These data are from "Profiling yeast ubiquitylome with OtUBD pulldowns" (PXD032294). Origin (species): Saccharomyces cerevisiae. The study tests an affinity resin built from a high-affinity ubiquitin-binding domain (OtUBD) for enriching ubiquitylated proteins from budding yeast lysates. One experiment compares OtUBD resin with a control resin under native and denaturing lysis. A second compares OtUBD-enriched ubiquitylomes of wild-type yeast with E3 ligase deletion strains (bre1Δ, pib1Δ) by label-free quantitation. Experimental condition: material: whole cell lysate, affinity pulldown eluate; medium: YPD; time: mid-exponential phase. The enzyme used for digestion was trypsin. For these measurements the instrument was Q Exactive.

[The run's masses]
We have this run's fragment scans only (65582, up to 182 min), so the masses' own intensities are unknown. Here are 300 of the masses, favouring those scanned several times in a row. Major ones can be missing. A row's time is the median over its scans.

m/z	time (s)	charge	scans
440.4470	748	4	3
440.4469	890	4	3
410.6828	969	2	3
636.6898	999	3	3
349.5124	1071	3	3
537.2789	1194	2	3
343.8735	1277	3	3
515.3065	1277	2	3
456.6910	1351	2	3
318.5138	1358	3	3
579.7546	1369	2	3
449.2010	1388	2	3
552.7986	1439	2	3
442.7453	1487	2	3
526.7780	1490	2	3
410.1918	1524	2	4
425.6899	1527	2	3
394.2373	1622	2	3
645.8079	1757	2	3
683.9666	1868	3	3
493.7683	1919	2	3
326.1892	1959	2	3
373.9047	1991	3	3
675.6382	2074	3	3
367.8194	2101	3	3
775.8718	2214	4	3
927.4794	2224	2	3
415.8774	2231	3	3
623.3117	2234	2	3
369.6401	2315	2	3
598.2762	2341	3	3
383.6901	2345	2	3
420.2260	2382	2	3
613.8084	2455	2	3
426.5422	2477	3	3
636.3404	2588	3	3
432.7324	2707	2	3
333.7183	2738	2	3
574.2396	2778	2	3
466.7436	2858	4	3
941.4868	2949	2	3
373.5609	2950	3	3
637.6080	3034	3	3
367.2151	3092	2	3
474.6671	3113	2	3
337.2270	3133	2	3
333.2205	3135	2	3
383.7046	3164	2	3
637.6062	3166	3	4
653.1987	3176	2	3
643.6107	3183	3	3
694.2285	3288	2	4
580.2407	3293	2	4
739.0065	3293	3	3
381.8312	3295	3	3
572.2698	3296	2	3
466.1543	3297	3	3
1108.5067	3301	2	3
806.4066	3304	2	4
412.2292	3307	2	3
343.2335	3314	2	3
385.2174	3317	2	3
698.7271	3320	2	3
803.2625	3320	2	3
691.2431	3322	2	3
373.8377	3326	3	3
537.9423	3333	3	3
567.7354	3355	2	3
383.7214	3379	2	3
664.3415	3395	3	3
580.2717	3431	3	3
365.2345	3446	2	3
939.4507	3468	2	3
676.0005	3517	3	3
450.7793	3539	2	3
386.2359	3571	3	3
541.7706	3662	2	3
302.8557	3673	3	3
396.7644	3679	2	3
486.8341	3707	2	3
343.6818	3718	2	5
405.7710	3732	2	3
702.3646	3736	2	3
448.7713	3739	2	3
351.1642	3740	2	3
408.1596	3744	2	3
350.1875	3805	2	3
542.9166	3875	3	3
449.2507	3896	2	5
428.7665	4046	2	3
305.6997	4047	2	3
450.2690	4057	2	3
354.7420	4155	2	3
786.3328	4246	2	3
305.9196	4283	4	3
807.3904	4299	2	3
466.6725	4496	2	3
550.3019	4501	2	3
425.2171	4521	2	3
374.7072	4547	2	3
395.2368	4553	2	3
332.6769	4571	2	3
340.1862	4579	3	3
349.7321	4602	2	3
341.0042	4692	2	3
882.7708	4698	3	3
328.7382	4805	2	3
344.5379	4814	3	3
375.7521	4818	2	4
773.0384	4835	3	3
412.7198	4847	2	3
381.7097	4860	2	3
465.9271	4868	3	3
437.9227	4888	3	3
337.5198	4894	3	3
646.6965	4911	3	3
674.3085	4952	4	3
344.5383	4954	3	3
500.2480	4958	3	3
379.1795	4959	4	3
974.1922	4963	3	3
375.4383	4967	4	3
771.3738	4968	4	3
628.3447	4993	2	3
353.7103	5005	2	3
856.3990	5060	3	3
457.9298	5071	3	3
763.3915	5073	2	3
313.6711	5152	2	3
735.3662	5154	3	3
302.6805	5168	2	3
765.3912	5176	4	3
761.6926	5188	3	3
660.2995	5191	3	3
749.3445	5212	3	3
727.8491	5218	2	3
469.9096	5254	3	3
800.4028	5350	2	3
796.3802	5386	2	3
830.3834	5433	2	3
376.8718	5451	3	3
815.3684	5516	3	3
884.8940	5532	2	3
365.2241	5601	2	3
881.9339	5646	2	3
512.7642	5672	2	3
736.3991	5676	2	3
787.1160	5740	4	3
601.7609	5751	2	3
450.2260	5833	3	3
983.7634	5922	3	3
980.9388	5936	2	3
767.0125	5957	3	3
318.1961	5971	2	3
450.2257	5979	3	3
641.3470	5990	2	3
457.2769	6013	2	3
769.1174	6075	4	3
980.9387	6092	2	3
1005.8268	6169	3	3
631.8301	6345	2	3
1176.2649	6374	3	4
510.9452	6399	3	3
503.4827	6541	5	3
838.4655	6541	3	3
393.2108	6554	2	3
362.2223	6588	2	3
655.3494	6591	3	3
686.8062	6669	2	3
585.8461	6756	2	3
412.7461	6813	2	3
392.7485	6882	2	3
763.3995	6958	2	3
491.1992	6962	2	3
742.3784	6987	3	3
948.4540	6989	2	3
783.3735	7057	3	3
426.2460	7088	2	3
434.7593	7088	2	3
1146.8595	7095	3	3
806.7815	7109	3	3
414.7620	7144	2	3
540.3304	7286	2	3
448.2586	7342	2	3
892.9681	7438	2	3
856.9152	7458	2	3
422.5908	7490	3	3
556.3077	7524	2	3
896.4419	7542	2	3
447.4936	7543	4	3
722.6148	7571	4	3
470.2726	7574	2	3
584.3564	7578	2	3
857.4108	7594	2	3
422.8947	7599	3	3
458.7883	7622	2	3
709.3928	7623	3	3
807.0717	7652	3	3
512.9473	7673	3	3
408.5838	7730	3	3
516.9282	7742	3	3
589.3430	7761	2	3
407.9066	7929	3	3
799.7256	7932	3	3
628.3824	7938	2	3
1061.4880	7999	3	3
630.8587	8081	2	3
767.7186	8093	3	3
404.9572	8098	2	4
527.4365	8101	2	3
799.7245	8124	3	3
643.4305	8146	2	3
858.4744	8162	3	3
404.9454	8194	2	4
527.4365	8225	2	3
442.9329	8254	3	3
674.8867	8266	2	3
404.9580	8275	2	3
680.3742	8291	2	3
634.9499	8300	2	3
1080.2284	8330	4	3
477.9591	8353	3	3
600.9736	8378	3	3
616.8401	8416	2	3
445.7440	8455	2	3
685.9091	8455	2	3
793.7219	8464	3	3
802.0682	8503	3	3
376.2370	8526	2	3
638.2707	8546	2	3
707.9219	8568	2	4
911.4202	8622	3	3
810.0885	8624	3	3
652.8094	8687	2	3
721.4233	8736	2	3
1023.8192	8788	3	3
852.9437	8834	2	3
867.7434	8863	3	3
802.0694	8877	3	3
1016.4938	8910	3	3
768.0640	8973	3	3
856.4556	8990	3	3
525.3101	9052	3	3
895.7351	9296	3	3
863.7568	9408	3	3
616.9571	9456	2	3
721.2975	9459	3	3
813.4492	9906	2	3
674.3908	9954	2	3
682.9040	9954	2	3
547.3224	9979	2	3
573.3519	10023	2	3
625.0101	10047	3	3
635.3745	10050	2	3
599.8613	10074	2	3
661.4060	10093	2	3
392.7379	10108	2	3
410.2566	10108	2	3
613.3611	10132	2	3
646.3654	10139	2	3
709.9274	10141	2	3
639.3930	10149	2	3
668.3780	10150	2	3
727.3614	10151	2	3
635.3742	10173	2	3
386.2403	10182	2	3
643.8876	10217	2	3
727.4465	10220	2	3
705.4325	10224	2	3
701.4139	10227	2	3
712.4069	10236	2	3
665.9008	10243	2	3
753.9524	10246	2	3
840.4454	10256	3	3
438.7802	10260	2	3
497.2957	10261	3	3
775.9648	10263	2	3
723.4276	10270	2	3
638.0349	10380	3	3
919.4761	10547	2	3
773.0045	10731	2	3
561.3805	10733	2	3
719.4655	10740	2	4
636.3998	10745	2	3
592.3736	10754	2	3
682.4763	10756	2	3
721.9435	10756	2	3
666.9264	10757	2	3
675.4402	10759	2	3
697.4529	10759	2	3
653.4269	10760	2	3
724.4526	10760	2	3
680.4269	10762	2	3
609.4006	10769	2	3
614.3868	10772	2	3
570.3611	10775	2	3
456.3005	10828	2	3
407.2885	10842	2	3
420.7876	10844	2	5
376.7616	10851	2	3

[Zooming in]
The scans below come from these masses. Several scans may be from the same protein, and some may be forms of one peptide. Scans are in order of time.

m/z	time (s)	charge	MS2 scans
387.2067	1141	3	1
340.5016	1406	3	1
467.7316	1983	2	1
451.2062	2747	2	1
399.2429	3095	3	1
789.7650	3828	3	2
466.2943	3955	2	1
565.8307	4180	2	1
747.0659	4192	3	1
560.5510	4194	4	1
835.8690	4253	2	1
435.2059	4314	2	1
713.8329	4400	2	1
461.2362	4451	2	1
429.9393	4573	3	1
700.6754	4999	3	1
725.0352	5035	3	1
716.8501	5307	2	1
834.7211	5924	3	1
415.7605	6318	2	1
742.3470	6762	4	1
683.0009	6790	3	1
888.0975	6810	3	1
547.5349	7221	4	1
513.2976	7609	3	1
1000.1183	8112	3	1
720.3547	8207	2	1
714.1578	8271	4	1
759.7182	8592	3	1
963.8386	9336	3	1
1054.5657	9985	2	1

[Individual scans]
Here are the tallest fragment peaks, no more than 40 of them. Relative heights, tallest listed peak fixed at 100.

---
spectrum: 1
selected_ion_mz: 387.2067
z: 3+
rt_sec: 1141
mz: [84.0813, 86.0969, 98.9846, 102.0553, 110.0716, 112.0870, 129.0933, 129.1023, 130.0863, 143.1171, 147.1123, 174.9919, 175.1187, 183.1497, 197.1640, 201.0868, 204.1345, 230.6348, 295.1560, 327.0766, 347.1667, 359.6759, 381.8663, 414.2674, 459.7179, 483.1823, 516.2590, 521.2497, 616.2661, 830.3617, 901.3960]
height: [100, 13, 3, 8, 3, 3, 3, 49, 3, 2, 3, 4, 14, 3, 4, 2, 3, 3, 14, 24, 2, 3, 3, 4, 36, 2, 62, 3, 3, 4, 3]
Top candidate: KLAEEERER [high, 99%]
From: UBX domain-containing protein 7 (UBX7, P38349)
Peaks accounted for: 175.1187 = y1; 230.6348 = y3^2; 295.1560 = y4^2; 359.6759 = y5^2; 459.7179 = y7^2; 516.2590 = y8^2; 830.3617 = y6-NH3; 901.3960 = y7-NH3; 84.0813 = immonium K-NH3; 86.0969 = immonium L/I; 102.0553 = immonium E; 112.0870 = immonium R-NH3

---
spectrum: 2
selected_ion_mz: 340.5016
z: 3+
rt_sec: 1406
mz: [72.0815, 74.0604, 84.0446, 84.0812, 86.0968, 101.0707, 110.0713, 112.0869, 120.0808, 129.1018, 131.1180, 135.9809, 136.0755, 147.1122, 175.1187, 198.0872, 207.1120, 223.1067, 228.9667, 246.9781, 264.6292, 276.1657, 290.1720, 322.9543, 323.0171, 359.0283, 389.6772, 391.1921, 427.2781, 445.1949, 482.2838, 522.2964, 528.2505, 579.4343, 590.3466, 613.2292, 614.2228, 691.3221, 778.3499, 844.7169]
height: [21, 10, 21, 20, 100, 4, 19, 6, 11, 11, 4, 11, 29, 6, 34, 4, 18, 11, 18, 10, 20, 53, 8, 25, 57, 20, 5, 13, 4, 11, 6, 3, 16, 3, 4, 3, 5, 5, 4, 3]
Top candidate: LQSYHDTR [high, 99%]
From: Carnitine O-acetyltransferase YAT2 (YAT2, P40017)
Peaks accounted for: 175.1187 = y1; 276.1657 = y2; 391.1921 = y3; 528.2505 = y4; 264.6292 = y4^2; 778.3499 = y6; 389.6772 = y6^2; 445.1949 = y7-NH3^2; 74.0604 = immonium T; 84.0446 = immonium Q-NH3; 86.0968 = immonium L/I; 101.0707 = immonium Q; 110.0713 = immonium H; 112.0869 = immonium R-NH3; 136.0755 = immonium Y

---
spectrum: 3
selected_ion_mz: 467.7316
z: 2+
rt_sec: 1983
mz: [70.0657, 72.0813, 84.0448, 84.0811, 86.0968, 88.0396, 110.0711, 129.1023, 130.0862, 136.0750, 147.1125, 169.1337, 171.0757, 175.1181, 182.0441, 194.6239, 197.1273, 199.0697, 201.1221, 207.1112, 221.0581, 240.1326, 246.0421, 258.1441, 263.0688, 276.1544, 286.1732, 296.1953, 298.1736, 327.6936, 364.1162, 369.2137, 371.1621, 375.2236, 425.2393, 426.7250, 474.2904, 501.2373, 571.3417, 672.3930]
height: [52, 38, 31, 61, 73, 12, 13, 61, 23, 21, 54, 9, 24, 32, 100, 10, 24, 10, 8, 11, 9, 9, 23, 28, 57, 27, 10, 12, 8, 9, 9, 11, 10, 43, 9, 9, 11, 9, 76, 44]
Top candidate: DM[Oxidation]TPVVEK [high, 99%]
From: E3 ubiquitin-protein ligase UBR1 (UBR1, P19812)
Peaks accounted for: 147.1125 = y1; 276.1544 = y2; 375.2236 = y3; 474.2904 = y4; 571.3417 = y5; 286.1732 = y5^2; 672.3930 = y6; 263.0688 = b2; 364.1162 = b3; 129.1023 = y1-H2O; 130.0862 = y1-NH3; 258.1441 = y2-H2O; 327.6936 = y6-H2O^2; 199.0697 = b2-CH4SO; 88.0396 = a1; 169.1337 = int(PV-CO); 197.1273 = int(PV); 296.1953 = int(PVV); 298.1736 = int(TPV); 425.2393 = int(PVVE); 70.0657 = immonium P; 72.0813 = immonium V; 84.0448 = immonium E-H2O; 84.0811 = immonium K-NH3

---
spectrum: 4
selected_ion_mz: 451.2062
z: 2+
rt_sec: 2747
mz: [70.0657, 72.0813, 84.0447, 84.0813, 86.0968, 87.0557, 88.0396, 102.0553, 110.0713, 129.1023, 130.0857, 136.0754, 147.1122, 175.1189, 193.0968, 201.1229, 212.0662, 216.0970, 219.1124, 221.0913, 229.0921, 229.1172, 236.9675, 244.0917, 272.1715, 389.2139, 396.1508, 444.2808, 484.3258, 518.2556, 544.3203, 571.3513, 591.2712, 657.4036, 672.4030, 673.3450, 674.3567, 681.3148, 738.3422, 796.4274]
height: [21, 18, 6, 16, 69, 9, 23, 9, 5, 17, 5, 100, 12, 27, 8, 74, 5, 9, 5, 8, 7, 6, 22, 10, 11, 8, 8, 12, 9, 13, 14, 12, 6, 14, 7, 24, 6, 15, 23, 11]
Top candidate: YGYEVDR [high, 99%]
From: Myosin-4 (MYO4, P32492)
Peaks accounted for: 175.1189 = y1; 389.2139 = y3; 518.2556 = y4; 681.3148 = y5; 738.3422 = y6; 221.0913 = b2; 193.0968 = a2; 72.0813 = immonium V; 84.0447 = immonium E-H2O; 88.0396 = immonium D; 102.0553 = immonium E; 136.0754 = immonium Y

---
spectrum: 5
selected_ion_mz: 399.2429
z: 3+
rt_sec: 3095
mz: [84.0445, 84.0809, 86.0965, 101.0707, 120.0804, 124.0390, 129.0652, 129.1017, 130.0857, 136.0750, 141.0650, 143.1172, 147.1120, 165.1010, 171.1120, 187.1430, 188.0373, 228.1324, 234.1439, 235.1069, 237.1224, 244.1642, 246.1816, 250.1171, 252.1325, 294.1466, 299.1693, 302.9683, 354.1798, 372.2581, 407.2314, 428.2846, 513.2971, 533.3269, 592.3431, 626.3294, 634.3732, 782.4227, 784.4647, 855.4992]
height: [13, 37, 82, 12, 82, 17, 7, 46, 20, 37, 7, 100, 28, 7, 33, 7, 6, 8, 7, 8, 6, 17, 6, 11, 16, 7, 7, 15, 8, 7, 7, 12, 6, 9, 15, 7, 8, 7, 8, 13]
Top candidate: GLGIAGQQVKPK [high, 99%]
From: Myosin-4 (MYO4, P32492)
Peaks accounted for: 147.1120 = y1; 244.1642 = y2; 372.2581 = y3; 784.4647 = y7; 855.4992 = y8; 171.1120 = b2; 228.1324 = b3; 129.1017 = y1-H2O; 130.0857 = y1-NH3; 143.1172 = a2; 129.0652 = int(AG); 299.1693 = int(GIAG); 84.0445 = immonium Q-NH3; 84.0809 = immonium K-NH3; 86.0965 = immonium L/I; 101.0707 = immonium Q

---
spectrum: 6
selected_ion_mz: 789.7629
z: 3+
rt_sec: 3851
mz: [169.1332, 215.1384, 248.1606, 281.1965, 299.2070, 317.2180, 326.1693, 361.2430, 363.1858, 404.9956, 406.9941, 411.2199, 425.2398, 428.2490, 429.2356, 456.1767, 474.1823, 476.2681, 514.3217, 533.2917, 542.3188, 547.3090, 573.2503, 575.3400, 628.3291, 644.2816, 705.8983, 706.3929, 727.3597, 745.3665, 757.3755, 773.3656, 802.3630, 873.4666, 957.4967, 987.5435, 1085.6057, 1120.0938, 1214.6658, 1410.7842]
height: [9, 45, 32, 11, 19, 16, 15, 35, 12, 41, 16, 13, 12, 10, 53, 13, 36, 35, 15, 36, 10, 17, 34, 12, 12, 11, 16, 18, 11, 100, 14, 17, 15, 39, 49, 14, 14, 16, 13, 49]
Top candidate: KAVEEANSKPVEVIKPN[Deamidated]GLSEK [high, 98%]
From: Endoplasmic reticulum transmembrane helix translocase (SPF1, P39986)
Peaks accounted for: 363.1858 = y3; 476.2681 = y4; 533.2917 = y5; 745.3665 = y7; 873.4666 = y8; 1085.6057 = y10; 1214.6658 = y11; 1410.7842 = y13; 705.8983 = y13^2; 1120.0938 = y21^2; 299.2070 = b3; 428.2490 = b4; 628.3291 = b6; 957.4967 = b9; 727.3597 = y7-H2O; 281.1965 = b3-H2O; 411.2199 = b4-NH3; 326.1693 = int(PVE); 425.2398 = int(PVEV)

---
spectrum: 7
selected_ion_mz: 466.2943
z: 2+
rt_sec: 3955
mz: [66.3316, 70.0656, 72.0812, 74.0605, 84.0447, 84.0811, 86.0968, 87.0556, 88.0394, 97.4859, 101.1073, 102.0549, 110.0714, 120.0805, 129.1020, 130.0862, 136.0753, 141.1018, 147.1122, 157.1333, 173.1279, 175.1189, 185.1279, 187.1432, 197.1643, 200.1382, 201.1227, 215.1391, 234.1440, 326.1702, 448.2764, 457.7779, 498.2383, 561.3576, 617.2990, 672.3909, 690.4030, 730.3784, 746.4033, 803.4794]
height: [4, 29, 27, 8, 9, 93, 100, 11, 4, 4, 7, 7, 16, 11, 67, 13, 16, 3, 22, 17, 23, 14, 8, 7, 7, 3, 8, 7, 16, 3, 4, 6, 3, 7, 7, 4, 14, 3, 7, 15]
Top candidate: KLEITLSK [high, 99%]
From: Protein SGT1 (SGT1, Q08446)
Peaks accounted for: 147.1122 = y1; 234.1440 = y2; 448.2764 = y4; 561.3576 = y5; 690.4030 = y6; 803.4794 = y7; 129.1020 = y1-H2O; 130.0862 = y1-NH3; 672.3909 = y6-H2O; 101.1073 = a1; 457.7779 = parent-NH3^2; 74.0605 = immonium T; 84.0447 = immonium E-H2O; 84.0811 = immonium K-NH3; 86.0968 = immonium L/I; 102.0549 = immonium E

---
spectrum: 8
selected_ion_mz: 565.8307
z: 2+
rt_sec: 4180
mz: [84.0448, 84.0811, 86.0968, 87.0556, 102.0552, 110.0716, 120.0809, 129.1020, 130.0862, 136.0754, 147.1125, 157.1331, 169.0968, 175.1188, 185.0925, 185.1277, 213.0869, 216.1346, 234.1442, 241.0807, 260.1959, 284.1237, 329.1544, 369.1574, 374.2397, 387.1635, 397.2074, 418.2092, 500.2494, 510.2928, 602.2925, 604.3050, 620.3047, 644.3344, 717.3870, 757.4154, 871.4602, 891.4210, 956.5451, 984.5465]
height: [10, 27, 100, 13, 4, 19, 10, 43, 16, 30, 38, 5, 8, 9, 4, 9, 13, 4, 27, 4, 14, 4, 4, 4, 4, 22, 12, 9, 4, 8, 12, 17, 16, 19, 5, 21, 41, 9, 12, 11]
Top candidate: RGDLTTLNLK [high, 99%]
From: E3 ubiquitin-protein ligase UBR1 (UBR1, P19812)
Peaks accounted for: 147.1125 = y1; 260.1959 = y2; 374.2397 = y3; 329.1544 = b3; 644.3344 = b6; 757.4154 = b7; 871.4602 = b8; 984.5465 = b9; 129.1020 = y1-H2O; 130.0862 = y1-NH3; 956.5451 = y9-H2O; 84.0811 = immonium K-NH3; 86.0968 = immonium L/I; 87.0556 = immonium N

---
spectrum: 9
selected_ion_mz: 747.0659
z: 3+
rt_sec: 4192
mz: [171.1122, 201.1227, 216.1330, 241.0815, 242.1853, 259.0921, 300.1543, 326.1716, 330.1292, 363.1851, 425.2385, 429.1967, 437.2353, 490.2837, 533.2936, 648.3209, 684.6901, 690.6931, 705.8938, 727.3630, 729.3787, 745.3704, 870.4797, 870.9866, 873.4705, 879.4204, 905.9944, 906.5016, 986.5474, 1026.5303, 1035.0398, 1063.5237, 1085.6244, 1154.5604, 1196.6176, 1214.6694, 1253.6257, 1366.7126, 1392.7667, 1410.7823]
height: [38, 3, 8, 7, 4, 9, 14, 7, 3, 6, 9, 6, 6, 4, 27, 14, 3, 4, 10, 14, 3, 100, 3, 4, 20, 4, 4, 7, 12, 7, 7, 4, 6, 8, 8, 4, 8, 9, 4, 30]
Relative to scan 6, this peptide measures about 128.09 Da lighter. The peaks in common include scan 6's y3, y5, y7, y8, y10, y11, y13 and y13^2. Shifted by that mass: scan 6's b3 to 171.1122 (b2 here), b4 to 300.1543 (b3 here).
Top candidate: AVEEANSKPVEVIKPN[Deamidated]GLSEK [high, 99%]
From: Endoplasmic reticulum transmembrane helix translocase (SPF1, P39986)
Peaks accounted for: 363.1851 = y3; 533.2936 = y5; 648.3209 = y6; 745.3704 = y7; 873.4705 = y8; 437.2353 = y8^2; 986.5474 = y9; 1085.6244 = y10; 1214.6694 = y11; 1410.7823 = y13; 705.8938 = y13^2; 870.4797 = y16^2; 905.9944 = y17^2; 1035.0398 = y19^2; 171.1122 = b2; 300.1543 = b3; 429.1967 = b4; 1154.5604 = b11; 1253.6257 = b12; 1366.7126 = b13; 727.3630 = y7-H2O; 1392.7667 = y13-H2O; 1026.5303 = y19-NH3^2; 201.1227 = int(LS); 216.1330 = int(SK); 241.0815 = int(EE-H2O); 242.1853 = int(IK); 259.0921 = int(EE); 326.1716 = int(PVE); 330.1292 = int(EEA); 425.2385 = int(PVEV); 870.9866 = y16^2 13C; 906.5016 = y17^2 13C

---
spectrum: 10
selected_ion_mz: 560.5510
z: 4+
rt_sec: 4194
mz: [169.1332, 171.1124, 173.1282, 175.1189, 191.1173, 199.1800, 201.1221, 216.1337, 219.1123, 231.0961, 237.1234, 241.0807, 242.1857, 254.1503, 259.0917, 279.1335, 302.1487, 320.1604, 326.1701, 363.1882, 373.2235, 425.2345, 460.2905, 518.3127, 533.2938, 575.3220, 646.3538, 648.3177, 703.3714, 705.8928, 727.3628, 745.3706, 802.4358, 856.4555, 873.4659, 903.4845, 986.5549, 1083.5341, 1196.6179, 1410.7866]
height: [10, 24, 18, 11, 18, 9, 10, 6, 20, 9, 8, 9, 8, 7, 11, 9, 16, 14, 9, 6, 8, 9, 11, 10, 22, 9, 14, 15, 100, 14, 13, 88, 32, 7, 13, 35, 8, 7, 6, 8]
Same neutral mass as scan 9, in a different charge state and at about the same time. Shared peaks include scan 9's y3, y5, y6, y7, y8, y9, y13 and y13^2.
Top candidate: AVEEANSKPVEVIKPN[Deamidated]GLSEK [fairly high, 90%]
From: Endoplasmic reticulum transmembrane helix translocase (SPF1, P39986)
Peaks accounted for: 363.1882 = y3; 533.2938 = y5; 648.3177 = y6; 745.3706 = y7; 873.4659 = y8; 986.5549 = y9; 1410.7866 = y13; 705.8928 = y13^2; 171.1124 = b2; 727.3628 = y7-H2O; 326.1701 = int(PVE)

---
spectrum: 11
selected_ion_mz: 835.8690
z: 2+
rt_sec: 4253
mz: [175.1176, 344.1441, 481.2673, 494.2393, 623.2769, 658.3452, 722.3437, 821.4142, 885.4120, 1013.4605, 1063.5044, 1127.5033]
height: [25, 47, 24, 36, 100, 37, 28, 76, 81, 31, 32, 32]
Top candidate: LDDEANQYVEATM[Oxidation]R [high, 99%]
From: Phospholipid-transporting ATPase DRS2 (DRS2, P39524)
Peaks accounted for: 175.1176 = y1; 494.2393 = y4; 623.2769 = y5; 722.3437 = y6; 885.4120 = y7; 1013.4605 = y8; 1127.5033 = y9; 344.1441 = b3; 658.3452 = y6-CH4SO; 821.4142 = y7-CH4SO; 1063.5044 = y9-CH4SO

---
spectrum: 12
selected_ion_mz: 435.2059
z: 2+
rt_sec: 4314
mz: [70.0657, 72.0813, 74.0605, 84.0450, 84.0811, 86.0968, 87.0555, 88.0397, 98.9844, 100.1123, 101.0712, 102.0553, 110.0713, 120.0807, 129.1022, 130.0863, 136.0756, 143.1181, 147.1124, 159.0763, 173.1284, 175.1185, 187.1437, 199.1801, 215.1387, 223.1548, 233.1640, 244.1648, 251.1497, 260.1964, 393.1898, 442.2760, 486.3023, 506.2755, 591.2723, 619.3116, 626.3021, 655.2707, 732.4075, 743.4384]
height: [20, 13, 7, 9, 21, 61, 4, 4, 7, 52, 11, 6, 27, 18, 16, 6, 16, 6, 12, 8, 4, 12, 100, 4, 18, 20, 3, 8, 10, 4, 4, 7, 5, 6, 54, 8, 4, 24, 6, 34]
Top candidate: TLC[Methylthio]LAM[Oxidation]R [high, 99%]
From: Phospholipid-transporting ATPase DRS2 (DRS2, P39524)
Peaks accounted for: 175.1185 = y1; 393.1898 = y3; 506.2755 = y4; 655.2707 = y5; 215.1387 = b2; 442.2760 = y4-CH4SO; 591.2723 = y5-CH4SO; 74.0605 = a1; 187.1437 = a2; 86.0968 = immonium L/I

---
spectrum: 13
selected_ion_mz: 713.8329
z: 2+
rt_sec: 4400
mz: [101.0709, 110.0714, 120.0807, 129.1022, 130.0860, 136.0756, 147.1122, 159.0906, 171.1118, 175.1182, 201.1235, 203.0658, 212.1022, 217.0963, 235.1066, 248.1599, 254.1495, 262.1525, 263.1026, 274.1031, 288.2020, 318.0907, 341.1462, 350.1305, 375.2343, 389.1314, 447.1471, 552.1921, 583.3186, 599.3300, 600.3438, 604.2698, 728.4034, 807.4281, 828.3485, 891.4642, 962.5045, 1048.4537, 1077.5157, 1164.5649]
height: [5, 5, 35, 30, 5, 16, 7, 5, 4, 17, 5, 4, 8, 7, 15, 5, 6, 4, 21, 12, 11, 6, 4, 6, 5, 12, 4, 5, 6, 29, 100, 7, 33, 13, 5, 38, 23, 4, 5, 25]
Top candidate: FDSDAYQPQSLR [high, 99%]
From: Phospholipid-transporting ATPase DRS2 (DRS2, P39524)
Peaks accounted for: 175.1182 = y1; 288.2020 = y2; 375.2343 = y3; 600.3438 = y5; 728.4034 = y6; 891.4642 = y7; 962.5045 = y8; 1164.5649 = y10; 263.1026 = b2; 350.1305 = b3; 583.3186 = y5-NH3; 447.1471 = b4-H2O; 235.1066 = a2; 201.1235 = int(SL); 203.0658 = int(DS); 274.1031 = int(SDA); 318.0907 = int(DSD); 389.1314 = int(DSDA); 101.0709 = immonium Q; 120.0807 = immonium F; 136.0756 = immonium Y

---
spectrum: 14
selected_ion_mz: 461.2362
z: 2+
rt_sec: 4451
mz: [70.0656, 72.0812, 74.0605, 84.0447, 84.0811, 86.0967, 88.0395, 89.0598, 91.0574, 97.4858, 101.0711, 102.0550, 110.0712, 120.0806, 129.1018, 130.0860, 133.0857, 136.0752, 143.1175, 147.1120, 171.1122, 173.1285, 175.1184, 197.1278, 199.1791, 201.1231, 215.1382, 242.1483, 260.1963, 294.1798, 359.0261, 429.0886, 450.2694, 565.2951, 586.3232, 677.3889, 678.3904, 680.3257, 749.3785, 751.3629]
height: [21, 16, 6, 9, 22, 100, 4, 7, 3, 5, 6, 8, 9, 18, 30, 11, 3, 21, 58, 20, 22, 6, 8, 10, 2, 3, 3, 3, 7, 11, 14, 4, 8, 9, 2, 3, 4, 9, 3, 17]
Top candidate: GLADN[Deamidated]GVFK [high, 99%]
From: E3 ubiquitin-protein ligase UBR1 (UBR1, P19812)
Peaks accounted for: 147.1120 = y1; 294.1798 = y2; 450.2694 = y4; 565.2951 = y5; 680.3257 = y6; 751.3629 = y7; 171.1122 = b2; 242.1483 = b3; 129.1018 = y1-H2O; 130.0860 = y1-NH3; 143.1175 = a2; 72.0812 = immonium V; 84.0811 = immonium K-NH3; 86.0967 = immonium L/I; 88.0395 = immonium D; 120.0806 = immonium F

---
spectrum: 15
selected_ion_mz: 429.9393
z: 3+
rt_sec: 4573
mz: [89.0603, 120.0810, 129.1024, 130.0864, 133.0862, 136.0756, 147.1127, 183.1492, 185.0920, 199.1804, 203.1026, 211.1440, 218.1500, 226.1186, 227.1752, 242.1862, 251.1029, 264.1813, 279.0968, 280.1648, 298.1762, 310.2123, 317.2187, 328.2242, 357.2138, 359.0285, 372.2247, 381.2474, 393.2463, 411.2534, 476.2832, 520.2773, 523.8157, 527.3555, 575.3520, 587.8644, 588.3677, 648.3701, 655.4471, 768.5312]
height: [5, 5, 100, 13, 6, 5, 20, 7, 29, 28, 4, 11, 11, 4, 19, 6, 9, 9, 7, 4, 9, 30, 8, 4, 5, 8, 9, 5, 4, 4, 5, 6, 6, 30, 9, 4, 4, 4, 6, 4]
Top candidate: LKDYLKPLVAK [high, 99%]
From: Delta-aminolevulinic acid dehydratase (HEM2, P05373)
Peaks accounted for: 147.1127 = y1; 218.1500 = y2; 317.2187 = y3; 527.3555 = y5; 264.1813 = y5^2; 655.4471 = y6; 768.5312 = y7; 523.8157 = y9^2; 587.8644 = y10^2; 242.1862 = b2; 357.2138 = b3; 520.2773 = b4; 129.1024 = y1-H2O; 130.0864 = y1-NH3; 372.2247 = b6-H2O^2; 310.2123 = int(PLV); 381.2474 = int(PLVA); 136.0756 = immonium Y; 588.3677 = y10^2 13C

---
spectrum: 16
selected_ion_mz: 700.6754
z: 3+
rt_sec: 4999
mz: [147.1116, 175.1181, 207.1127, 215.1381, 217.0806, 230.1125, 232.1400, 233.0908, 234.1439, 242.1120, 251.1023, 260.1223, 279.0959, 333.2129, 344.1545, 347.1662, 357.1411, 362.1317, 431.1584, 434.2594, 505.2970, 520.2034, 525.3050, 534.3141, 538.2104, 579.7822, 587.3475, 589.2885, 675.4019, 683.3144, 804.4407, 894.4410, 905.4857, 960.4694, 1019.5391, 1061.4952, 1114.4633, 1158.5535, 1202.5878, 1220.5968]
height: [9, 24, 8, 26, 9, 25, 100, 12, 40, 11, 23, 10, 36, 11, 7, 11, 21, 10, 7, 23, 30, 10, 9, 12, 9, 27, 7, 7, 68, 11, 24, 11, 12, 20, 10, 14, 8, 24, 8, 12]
Top candidate: YDTSAITQNSNTEGLATVSK [high, 99%]
From: Myosin-4 (MYO4, P32492)
Peaks accounted for: 147.1116 = y1; 234.1439 = y2; 333.2129 = y3; 434.2594 = y4; 505.2970 = y5; 675.4019 = y7; 804.4407 = y8; 905.4857 = y9; 1019.5391 = y10; 1220.5968 = y12; 279.0959 = b2; 538.2104 = b5; 1202.5878 = y12-H2O; 960.4694 = y19-NH3^2; 362.1317 = b3-H2O; 520.2034 = b5-H2O; 251.1023 = a2; 215.1381 = int(IT); 217.0806 = int(DT); 230.1125 = int(TQ); 242.1120 = int(TSA-H2O); 260.1223 = int(TSA); 344.1545 = int(TQN)

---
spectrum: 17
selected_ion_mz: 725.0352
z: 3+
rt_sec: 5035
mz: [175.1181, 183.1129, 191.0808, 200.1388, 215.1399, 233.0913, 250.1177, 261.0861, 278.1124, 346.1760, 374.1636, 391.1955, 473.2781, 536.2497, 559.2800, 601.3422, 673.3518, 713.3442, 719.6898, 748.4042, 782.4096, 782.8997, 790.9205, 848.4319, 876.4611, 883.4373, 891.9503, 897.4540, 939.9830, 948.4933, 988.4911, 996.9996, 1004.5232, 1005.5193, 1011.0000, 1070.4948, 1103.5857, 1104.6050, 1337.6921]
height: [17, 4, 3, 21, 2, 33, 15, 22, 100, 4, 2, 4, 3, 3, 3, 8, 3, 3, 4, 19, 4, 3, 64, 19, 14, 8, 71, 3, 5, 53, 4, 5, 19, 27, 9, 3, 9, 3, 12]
Top candidate: YNISDSRPHVQQFQNAIR [high, 99%]
From: Phospholipid-transporting ATPase DRS2 (DRS2, P39524)
Peaks accounted for: 175.1181 = y1; 473.2781 = y4; 601.3422 = y5; 748.4042 = y6; 876.4611 = y7; 1004.5232 = y8; 1103.5857 = y9; 1337.6921 = y11; 790.9205 = y13^2; 848.4319 = y14^2; 891.9503 = y15^2; 948.4933 = y16^2; 1005.5193 = y17^2; 278.1124 = b2; 391.1955 = b3; 1070.4948 = b9; 713.3442 = b12^2; 782.4096 = y13-NH3^2; 883.4373 = y15-NH3^2; 939.9830 = y16-NH3^2; 996.9996 = y17-NH3^2; 261.0861 = b2-NH3; 250.1177 = a2

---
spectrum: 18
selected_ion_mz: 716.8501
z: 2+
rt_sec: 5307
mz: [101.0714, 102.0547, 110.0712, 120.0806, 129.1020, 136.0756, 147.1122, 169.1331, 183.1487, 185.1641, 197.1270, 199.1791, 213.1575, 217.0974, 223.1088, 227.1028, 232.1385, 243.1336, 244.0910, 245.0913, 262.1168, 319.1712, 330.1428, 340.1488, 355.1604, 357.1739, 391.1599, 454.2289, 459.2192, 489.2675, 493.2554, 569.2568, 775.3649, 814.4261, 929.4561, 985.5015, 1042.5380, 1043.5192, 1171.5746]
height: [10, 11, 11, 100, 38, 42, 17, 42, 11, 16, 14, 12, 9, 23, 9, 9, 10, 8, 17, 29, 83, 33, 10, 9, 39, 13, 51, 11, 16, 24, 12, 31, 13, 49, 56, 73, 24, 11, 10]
Top candidate: FNELDVPEQVDK [high, 99%]
From: Serine/threonine-protein kinase TOR1 (TOR1, P35169)
Peaks accounted for: 147.1122 = y1; 489.2675 = y4; 814.4261 = y7; 929.4561 = y8; 1042.5380 = y9; 262.1168 = b2; 391.1599 = b3; 129.1020 = y1-H2O; 245.0913 = b2-NH3; 169.1331 = int(VP-CO); 197.1270 = int(VP); 227.1028 = int(PE); 243.1336 = int(EL); 244.0910 = int(NE); 355.1604 = int(PEQ); 357.1739 = int(NEL); 454.2289 = int(VPEQ); 569.2568 = int(PEQVD); 101.0714 = immonium Q; 102.0547 = immonium E; 120.0806 = immonium F

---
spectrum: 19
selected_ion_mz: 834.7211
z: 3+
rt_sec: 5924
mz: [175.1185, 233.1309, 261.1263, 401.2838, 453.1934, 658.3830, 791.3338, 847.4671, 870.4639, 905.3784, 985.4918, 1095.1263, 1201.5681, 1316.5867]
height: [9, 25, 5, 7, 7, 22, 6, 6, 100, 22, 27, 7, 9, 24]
Top candidate: M[Oxidation]LTEYHNPAIDSEDPDQELIR [high, 99%]
From: Inclusion body clearance protein IML2 (IML2, P47031)
Peaks accounted for: 175.1185 = y1; 401.2838 = y3; 658.3830 = y5; 870.4639 = y7; 985.4918 = y8; 1201.5681 = y10; 1316.5867 = y11; 261.1263 = b2; 791.3338 = b6; 905.3784 = b7; 453.1934 = b7^2; 233.1309 = a2

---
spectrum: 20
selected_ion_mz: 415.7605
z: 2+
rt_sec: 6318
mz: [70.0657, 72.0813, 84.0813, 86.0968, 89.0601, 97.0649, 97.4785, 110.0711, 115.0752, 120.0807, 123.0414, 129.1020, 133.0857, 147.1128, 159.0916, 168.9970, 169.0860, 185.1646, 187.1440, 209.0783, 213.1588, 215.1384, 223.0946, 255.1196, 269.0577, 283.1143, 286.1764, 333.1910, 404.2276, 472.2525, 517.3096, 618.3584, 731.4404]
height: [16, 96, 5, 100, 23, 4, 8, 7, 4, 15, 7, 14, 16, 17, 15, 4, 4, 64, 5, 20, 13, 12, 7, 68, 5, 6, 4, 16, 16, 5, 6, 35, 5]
Top candidate: VLTLAWK [high, 99%]
From: U3 small nucleolar RNA-associated protein 4 (UTP4, Q06679)
Peaks accounted for: 147.1128 = y1; 333.1910 = y2; 404.2276 = y3; 517.3096 = y4; 618.3584 = y5; 731.4404 = y6; 213.1588 = b2; 129.1020 = y1-H2O; 185.1646 = a2; 187.1440 = int(LT-CO); 215.1384 = int(LT); 286.1764 = int(TLA); 472.2525 = int(TLAW); 72.0813 = immonium V; 84.0813 = immonium K-NH3; 86.0968 = immonium L/I; 159.0916 = immonium W

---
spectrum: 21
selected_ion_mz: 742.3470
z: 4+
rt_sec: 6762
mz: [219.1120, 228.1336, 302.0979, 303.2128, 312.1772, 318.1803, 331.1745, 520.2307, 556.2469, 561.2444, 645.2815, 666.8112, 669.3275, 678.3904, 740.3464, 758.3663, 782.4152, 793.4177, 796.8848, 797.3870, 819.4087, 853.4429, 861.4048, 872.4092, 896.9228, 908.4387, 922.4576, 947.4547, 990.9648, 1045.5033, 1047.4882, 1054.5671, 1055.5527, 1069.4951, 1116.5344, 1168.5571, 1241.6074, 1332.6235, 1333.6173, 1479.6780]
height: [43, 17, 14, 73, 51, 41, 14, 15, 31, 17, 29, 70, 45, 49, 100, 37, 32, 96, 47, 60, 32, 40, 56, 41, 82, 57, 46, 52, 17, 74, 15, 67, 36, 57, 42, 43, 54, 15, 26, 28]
Top candidate: ANSDKELNNSTAEIFSEAHDDFVEKR [high, 99%]
From: Phospholipid-transporting ATPase DRS2 (DRS2, P39524)
Peaks accounted for: 303.2128 = y2; 678.3904 = y5; 793.4177 = y6; 908.4387 = y7; 1045.5033 = y8; 1116.5344 = y9; 1332.6235 = y11; 666.8112 = y11^2; 1479.6780 = y12; 740.3464 = y12^2; 796.8848 = y13^2; 896.9228 = y15^2; 947.4547 = y16^2; 990.9648 = y17^2; 645.2815 = b6; 758.3663 = b7; 872.4092 = b8; 861.4048 = b16^2; 228.1336 = int(LN); 797.3870 = y13^2 13C

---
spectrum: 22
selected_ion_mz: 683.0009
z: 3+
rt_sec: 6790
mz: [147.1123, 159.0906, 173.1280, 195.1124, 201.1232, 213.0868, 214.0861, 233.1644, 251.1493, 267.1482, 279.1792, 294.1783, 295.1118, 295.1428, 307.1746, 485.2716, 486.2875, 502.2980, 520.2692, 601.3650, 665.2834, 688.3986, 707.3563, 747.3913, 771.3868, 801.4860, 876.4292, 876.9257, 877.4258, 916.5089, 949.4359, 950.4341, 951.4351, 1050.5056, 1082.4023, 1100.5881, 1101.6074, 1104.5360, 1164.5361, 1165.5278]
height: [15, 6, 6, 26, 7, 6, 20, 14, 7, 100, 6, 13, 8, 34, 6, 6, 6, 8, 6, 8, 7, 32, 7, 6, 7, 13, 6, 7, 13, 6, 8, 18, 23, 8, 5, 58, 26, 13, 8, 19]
Top candidate: FFFM[Oxidation]DDKPSDISVQQVK [high, 99%]
From: Endoplasmic reticulum transmembrane helix translocase (SPF1, P39986)
Peaks accounted for: 147.1123 = y1; 502.2980 = y4; 601.3650 = y5; 688.3986 = y6; 801.4860 = y7; 916.5089 = y8; 1100.5881 = y10; 876.9257 = y15^2; 295.1428 = b2; 485.2716 = y4-NH3; 267.1482 = a2; 173.1280 = int(IS-CO); 201.1232 = int(IS); 295.1118 = int(FM[Oxidation]); 877.4258 = y15^2 13C

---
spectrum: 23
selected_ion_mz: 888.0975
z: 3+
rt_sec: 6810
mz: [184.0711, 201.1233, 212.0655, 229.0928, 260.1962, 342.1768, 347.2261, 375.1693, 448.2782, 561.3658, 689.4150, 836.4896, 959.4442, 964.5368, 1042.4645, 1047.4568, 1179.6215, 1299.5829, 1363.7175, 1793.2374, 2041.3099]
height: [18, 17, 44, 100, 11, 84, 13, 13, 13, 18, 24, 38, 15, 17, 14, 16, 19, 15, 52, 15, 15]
Top candidate: NNLLDDKENQDPSSQQFGALTSIK [fairly high, 90%]
From: G2/mitotic-specific cyclin-2 (CLB2, P24869)
Peaks accounted for: 260.1962 = y2; 347.2261 = y3; 448.2782 = y4; 561.3658 = y5; 689.4150 = y7; 836.4896 = y8; 964.5368 = y9; 1179.6215 = y11; 1363.7175 = y13; 229.0928 = b2; 342.1768 = b3; 1299.5829 = b11; 212.0655 = b2-NH3; 1042.4645 = b19-H2O^2; 201.1233 = int(SI)

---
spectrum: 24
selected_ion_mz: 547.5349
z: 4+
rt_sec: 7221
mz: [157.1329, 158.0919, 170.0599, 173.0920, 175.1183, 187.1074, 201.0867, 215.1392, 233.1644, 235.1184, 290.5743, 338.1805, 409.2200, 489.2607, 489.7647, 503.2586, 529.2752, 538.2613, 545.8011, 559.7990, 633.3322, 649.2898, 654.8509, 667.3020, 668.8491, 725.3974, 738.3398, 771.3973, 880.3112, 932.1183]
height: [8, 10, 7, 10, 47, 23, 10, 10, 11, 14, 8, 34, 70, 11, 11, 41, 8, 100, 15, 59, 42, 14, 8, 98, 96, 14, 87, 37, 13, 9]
Top candidate: RKDELEPHLFAIAEEAYR [high, 99%]
From: Myosin-4 (MYO4, P32492)
Peaks accounted for: 175.1183 = y1; 338.1805 = y2; 409.2200 = y3; 538.2613 = y4; 667.3020 = y5; 738.3398 = y6; 529.2752 = b4; 771.3973 = b6; 503.2586 = b8^2; 559.7990 = b9^2; 633.3322 = b10^2; 668.8491 = b11^2; 725.3974 = b12^2; 158.0919 = y1-NH3; 649.2898 = y5-H2O; 173.0920 = int(AE-CO); 201.0867 = int(AE); 235.1184 = int(PH)

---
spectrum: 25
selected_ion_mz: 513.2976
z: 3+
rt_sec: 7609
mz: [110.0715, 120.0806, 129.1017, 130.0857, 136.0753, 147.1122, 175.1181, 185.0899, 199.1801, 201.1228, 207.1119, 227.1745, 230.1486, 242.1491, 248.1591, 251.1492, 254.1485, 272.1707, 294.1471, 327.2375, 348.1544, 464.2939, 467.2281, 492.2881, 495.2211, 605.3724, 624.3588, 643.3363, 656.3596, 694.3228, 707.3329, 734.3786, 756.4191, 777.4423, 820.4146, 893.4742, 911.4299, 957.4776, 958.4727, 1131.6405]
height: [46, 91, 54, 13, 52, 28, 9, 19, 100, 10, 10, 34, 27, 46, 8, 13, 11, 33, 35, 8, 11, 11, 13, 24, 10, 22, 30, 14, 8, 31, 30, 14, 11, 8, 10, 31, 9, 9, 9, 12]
Top candidate: ILAGLLHIGNIEM[Oxidation]K [fairly high, 90%]
From: Myosin-4 (MYO4, P32492)
Peaks accounted for: 147.1122 = y1; 294.1471 = y2; 707.3329 = y6; 820.4146 = y7; 957.4776 = y8; 656.3596 = y12^2; 227.1745 = b2; 129.1017 = y1-H2O; 130.0857 = y1-NH3; 230.1486 = y2-CH4SO; 643.3363 = y6-CH4SO; 756.4191 = y7-CH4SO; 893.4742 = y8-CH4SO; 624.3588 = y12-CH4SO^2; 199.1801 = a2; 242.1491 = int(LAG); 110.0715 = immonium H; 958.4727 = y8 13C

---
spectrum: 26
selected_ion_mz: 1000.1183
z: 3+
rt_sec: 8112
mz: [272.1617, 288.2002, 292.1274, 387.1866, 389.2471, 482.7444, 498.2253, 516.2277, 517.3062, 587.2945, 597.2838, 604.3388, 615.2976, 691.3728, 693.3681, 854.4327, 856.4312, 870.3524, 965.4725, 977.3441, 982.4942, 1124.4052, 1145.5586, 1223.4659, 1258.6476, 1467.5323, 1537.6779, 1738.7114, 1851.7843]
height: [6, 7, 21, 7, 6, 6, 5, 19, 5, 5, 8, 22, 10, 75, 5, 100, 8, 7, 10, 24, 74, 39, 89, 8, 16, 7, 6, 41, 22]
Top candidate: unidentified

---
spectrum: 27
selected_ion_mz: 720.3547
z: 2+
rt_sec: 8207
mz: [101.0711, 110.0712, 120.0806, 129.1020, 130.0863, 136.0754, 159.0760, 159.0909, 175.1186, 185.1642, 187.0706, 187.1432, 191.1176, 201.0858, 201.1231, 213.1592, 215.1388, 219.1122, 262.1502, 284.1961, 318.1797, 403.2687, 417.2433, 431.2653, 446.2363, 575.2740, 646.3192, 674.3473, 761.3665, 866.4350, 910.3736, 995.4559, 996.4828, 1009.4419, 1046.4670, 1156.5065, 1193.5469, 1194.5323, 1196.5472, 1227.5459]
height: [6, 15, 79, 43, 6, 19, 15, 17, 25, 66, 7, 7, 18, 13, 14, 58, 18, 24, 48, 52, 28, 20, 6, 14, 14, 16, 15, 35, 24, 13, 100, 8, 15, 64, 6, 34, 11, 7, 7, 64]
Top candidate: IVAFVC[Methylthio]SPISDSR [high, 99%]
From: 26S proteasome regulatory subunit RPN10 (RPN10, P38886)
Peaks accounted for: 175.1186 = y1; 262.1502 = y2; 674.3473 = y6; 910.3736 = y8; 1009.4419 = y9; 1156.5065 = y10; 1227.5459 = y11; 213.1592 = b2; 284.1961 = b3; 431.2653 = b4; 185.1642 = a2; 403.2687 = a4; 191.1176 = int(AF-CO); 201.1231 = int(IS); 219.1122 = int(AF); 318.1797 = int(VAF); 120.0806 = immonium F

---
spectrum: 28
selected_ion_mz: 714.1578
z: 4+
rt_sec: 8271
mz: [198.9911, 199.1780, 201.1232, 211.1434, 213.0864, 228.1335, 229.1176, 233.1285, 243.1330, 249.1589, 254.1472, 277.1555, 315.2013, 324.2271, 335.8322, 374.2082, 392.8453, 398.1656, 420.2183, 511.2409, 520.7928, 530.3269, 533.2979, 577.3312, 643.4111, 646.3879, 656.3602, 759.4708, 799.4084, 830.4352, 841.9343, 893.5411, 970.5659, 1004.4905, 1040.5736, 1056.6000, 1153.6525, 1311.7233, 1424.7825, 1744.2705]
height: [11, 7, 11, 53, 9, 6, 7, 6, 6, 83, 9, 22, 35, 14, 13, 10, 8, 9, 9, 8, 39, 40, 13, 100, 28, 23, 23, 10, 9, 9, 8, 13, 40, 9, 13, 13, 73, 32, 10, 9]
Top candidate: IYPLIKPGSTVM[Oxidation]LLGTPDANLISKPAK [fairly high, 90%]
From: Ubiquitin carboxyl-terminal hydrolase 6 (UBP6, P43593)
Peaks accounted for: 315.2013 = y3; 530.3269 = y5; 643.4111 = y6; 1056.6000 = y10; 1153.6525 = y11; 577.3312 = y11^2; 1311.7233 = y13; 656.3602 = y13^2; 277.1555 = b2; 374.2082 = b3; 201.1232 = y2-NH3; 249.1589 = a2; 211.1434 = int(PL); 213.0864 = int(PD); 228.1335 = int(NL); 324.2271 = int(PLI); 398.1656 = int(PDAN)

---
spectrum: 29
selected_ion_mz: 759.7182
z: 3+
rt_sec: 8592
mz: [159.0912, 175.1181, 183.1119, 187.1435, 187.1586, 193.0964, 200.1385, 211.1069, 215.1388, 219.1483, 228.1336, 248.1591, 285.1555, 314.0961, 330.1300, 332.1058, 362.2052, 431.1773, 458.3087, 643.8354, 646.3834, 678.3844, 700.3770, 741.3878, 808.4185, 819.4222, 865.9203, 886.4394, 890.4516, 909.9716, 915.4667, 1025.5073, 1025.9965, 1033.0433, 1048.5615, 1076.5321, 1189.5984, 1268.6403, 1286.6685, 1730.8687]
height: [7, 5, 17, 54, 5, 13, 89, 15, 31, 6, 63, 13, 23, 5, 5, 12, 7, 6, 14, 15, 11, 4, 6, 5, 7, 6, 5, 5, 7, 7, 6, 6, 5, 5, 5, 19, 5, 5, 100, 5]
Top candidate: NLGYVDDTLPLWEDRLETK [high, 99%]
From: Protein SGT1 (SGT1, Q08446)
Peaks accounted for: 248.1591 = y2; 646.3834 = y5; 890.4516 = y7; 1076.5321 = y8; 1189.5984 = y9; 1286.6685 = y10; 643.8354 = y10^2; 700.3770 = y11^2; 808.4185 = y13^2; 1730.8687 = y14; 865.9203 = y14^2; 915.4667 = y15^2; 1025.5073 = y17^2; 228.1336 = b2; 285.1555 = b3; 1268.6403 = y10-H2O; 211.1069 = b2-NH3; 200.1385 = a2; 187.1435 = int(TL-CO); 215.1388 = int(TL); 314.0961 = int(DDT-H2O); 330.1300 = int(VDD); 332.1058 = int(DDT); 431.1773 = int(VDDT); 159.0912 = immonium W

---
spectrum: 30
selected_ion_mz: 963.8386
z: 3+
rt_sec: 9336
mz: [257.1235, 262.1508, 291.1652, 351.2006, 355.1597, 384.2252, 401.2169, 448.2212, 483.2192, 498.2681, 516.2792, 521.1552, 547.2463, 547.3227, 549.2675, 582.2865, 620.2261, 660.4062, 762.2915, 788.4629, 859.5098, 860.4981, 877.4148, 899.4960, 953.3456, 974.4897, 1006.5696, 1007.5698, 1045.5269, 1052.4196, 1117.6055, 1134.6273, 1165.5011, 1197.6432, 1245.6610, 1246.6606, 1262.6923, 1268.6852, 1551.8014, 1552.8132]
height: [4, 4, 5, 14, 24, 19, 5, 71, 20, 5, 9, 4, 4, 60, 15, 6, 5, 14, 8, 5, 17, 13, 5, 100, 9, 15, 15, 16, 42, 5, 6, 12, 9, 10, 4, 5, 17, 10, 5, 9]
Top candidate: KNNFIEDLAPEQQVQQFAQLPVGFK picked at isotope +1 [fairly high, 90%]
From: Ubiquitin carboxyl-terminal hydrolase 6 (UBP6, P43593)
Peaks accounted for: 351.2006 = y3; 547.3227 = y5; 660.4062 = y6; 788.4629 = y7; 859.5098 = y8; 1006.5696 = y9; 1134.6273 = y10; 1262.6923 = y11; 974.4897 = b8; 1045.5269 = b9; 1117.6055 = y10-NH3; 1245.6610 = y11-NH3; 355.1597 = int(PEQ); 401.2169 = int(PVGF); 483.2192 = int(PEQQ); 582.2865 = int(PEQQV); 1007.5698 = y9 13C; 1246.6606 = y11-NH3 13C

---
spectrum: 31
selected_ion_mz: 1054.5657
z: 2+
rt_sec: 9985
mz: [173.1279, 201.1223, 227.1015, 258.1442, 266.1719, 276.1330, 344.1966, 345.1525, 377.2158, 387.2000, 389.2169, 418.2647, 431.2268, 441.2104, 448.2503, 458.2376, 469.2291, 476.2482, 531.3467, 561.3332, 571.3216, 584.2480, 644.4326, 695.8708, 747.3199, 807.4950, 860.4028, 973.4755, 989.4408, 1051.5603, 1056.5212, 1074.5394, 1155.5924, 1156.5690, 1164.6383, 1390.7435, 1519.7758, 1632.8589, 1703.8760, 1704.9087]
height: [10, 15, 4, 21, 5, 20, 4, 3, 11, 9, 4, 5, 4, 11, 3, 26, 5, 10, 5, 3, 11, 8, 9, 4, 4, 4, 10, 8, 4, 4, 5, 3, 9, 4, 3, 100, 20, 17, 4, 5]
Top candidate: SLGFALEPELEDYLLTVAK [high, 99%]
From: Phospholipid-transporting ATPase DRS2 (DRS2, P39524)
Peaks accounted for: 418.2647 = y4; 531.3467 = y5; 644.4326 = y6; 807.4950 = y7; 1051.5603 = y9; 1164.6383 = y10; 1390.7435 = y12; 695.8708 = y12^2; 1519.7758 = y13; 1632.8589 = y14; 1703.8760 = y15; 201.1223 = b2; 258.1442 = b3; 476.2482 = b5; 387.2000 = b4-H2O; 458.2376 = b5-H2O; 571.3216 = b6-H2O; 173.1279 = a2; 448.2503 = a5; 227.1015 = int(EP); 276.1330 = int(GFA); 389.2169 = int(LGFA); 469.2291 = int(LEPE); 747.3199 = int(PELEDY)

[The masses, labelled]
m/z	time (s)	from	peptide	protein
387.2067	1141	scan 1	KLAEEERER	UBX7
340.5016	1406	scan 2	LQSYHDTR	YAT2
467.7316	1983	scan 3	DM[Oxidation]TPVVEK	UBR1
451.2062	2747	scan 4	YGYEVDR	MYO4
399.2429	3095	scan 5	GLGIAGQQVKPK	MYO4
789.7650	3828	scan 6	KAVEEANSKPVEVIKPN[Deamidated]GLSEK	SPF1
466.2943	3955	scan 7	KLEITLSK	SGT1
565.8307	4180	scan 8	RGDLTTLNLK	UBR1
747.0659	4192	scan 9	AVEEANSKPVEVIKPN[Deamidated]GLSEK	SPF1
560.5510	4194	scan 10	AVEEANSKPVEVIKPN[Deamidated]GLSEK	SPF1
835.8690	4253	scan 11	LDDEANQYVEATM[Oxidation]R	DRS2
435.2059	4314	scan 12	TLC[Methylthio]LAM[Oxidation]R	DRS2
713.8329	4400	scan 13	FDSDAYQPQSLR	DRS2
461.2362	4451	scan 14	GLADN[Deamidated]GVFK	UBR1
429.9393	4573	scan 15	LKDYLKPLVAK	HEM2
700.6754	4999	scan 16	YDTSAITQNSNTEGLATVSK	MYO4
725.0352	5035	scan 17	YNISDSRPHVQQFQNAIR	DRS2
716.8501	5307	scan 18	FNELDVPEQVDK	TOR1
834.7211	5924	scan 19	M[Oxidation]LTEYHNPAIDSEDPDQELIR	IML2
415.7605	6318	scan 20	VLTLAWK	UTP4
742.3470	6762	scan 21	ANSDKELNNSTAEIFSEAHDDFVEKR	DRS2
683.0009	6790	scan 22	FFFM[Oxidation]DDKPSDISVQQVK	SPF1
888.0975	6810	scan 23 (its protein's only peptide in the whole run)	NNLLDDKENQDPSSQQFGALTSIK	CLB2 (rests on one peptide)
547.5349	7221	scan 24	RKDELEPHLFAIAEEAYR	MYO4
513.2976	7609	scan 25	ILAGLLHIGNIEM[Oxidation]K	MYO4
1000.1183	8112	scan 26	not assigned	-
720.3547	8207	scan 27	IVAFVC[Methylthio]SPISDSR	RPN10
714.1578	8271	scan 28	IYPLIKPGSTVM[Oxidation]LLGTPDANLISKPAK	UBP6
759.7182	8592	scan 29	NLGYVDDTLPLWEDRLETK	SGT1
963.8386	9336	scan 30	KNNFIEDLAPEQQVQQFAQLPVGFK picked at isotope +1	UBP6
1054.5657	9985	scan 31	SLGFALEPELEDYLLTVAK	DRS2

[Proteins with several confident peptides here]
- Scans 3, 8 and 14: 3 peptides of E3 ubiquitin-protein ligase UBR1 (UBR1, P19812). These scans cover residues 434-441, 966-974 and 1773-1782 of its 1950 residues.
- Scans 4, 5, 16, 24 and 25: 5 peptides of Myosin-4 (MYO4, P32492). These scans cover residues 133-150, 336-349, 1079-1090, 1327-1333 and 1445-1464 of its 1471 residues.
- Scans 6, 9, 10 and 22: 3 peptides of Endoplasmic reticulum transmembrane helix translocase (SPF1, P39986). These scans cover residues 908-929 and 1195-1211 of its 1215 residues.
- Scans 7 and 29: 2 peptides of Protein SGT1 (SGT1, Q08446). These scans cover residues 116-134 and 260-267 of its 395 residues.
- Scans 11, 12, 13, 17, 21 and 31: 6 peptides of Phospholipid-transporting ATPase DRS2 (DRS2, P39524). These scans cover residues 93-104, 273-298, 731-744, 756-762, 901-919 and 1244-1261 of its 1355 residues.
- Scans 28 and 30: 2 peptides of Ubiquitin carboxyl-terminal hydrolase 6 (UBP6, P43593). These scans cover residues 61-112 of its 499 residues.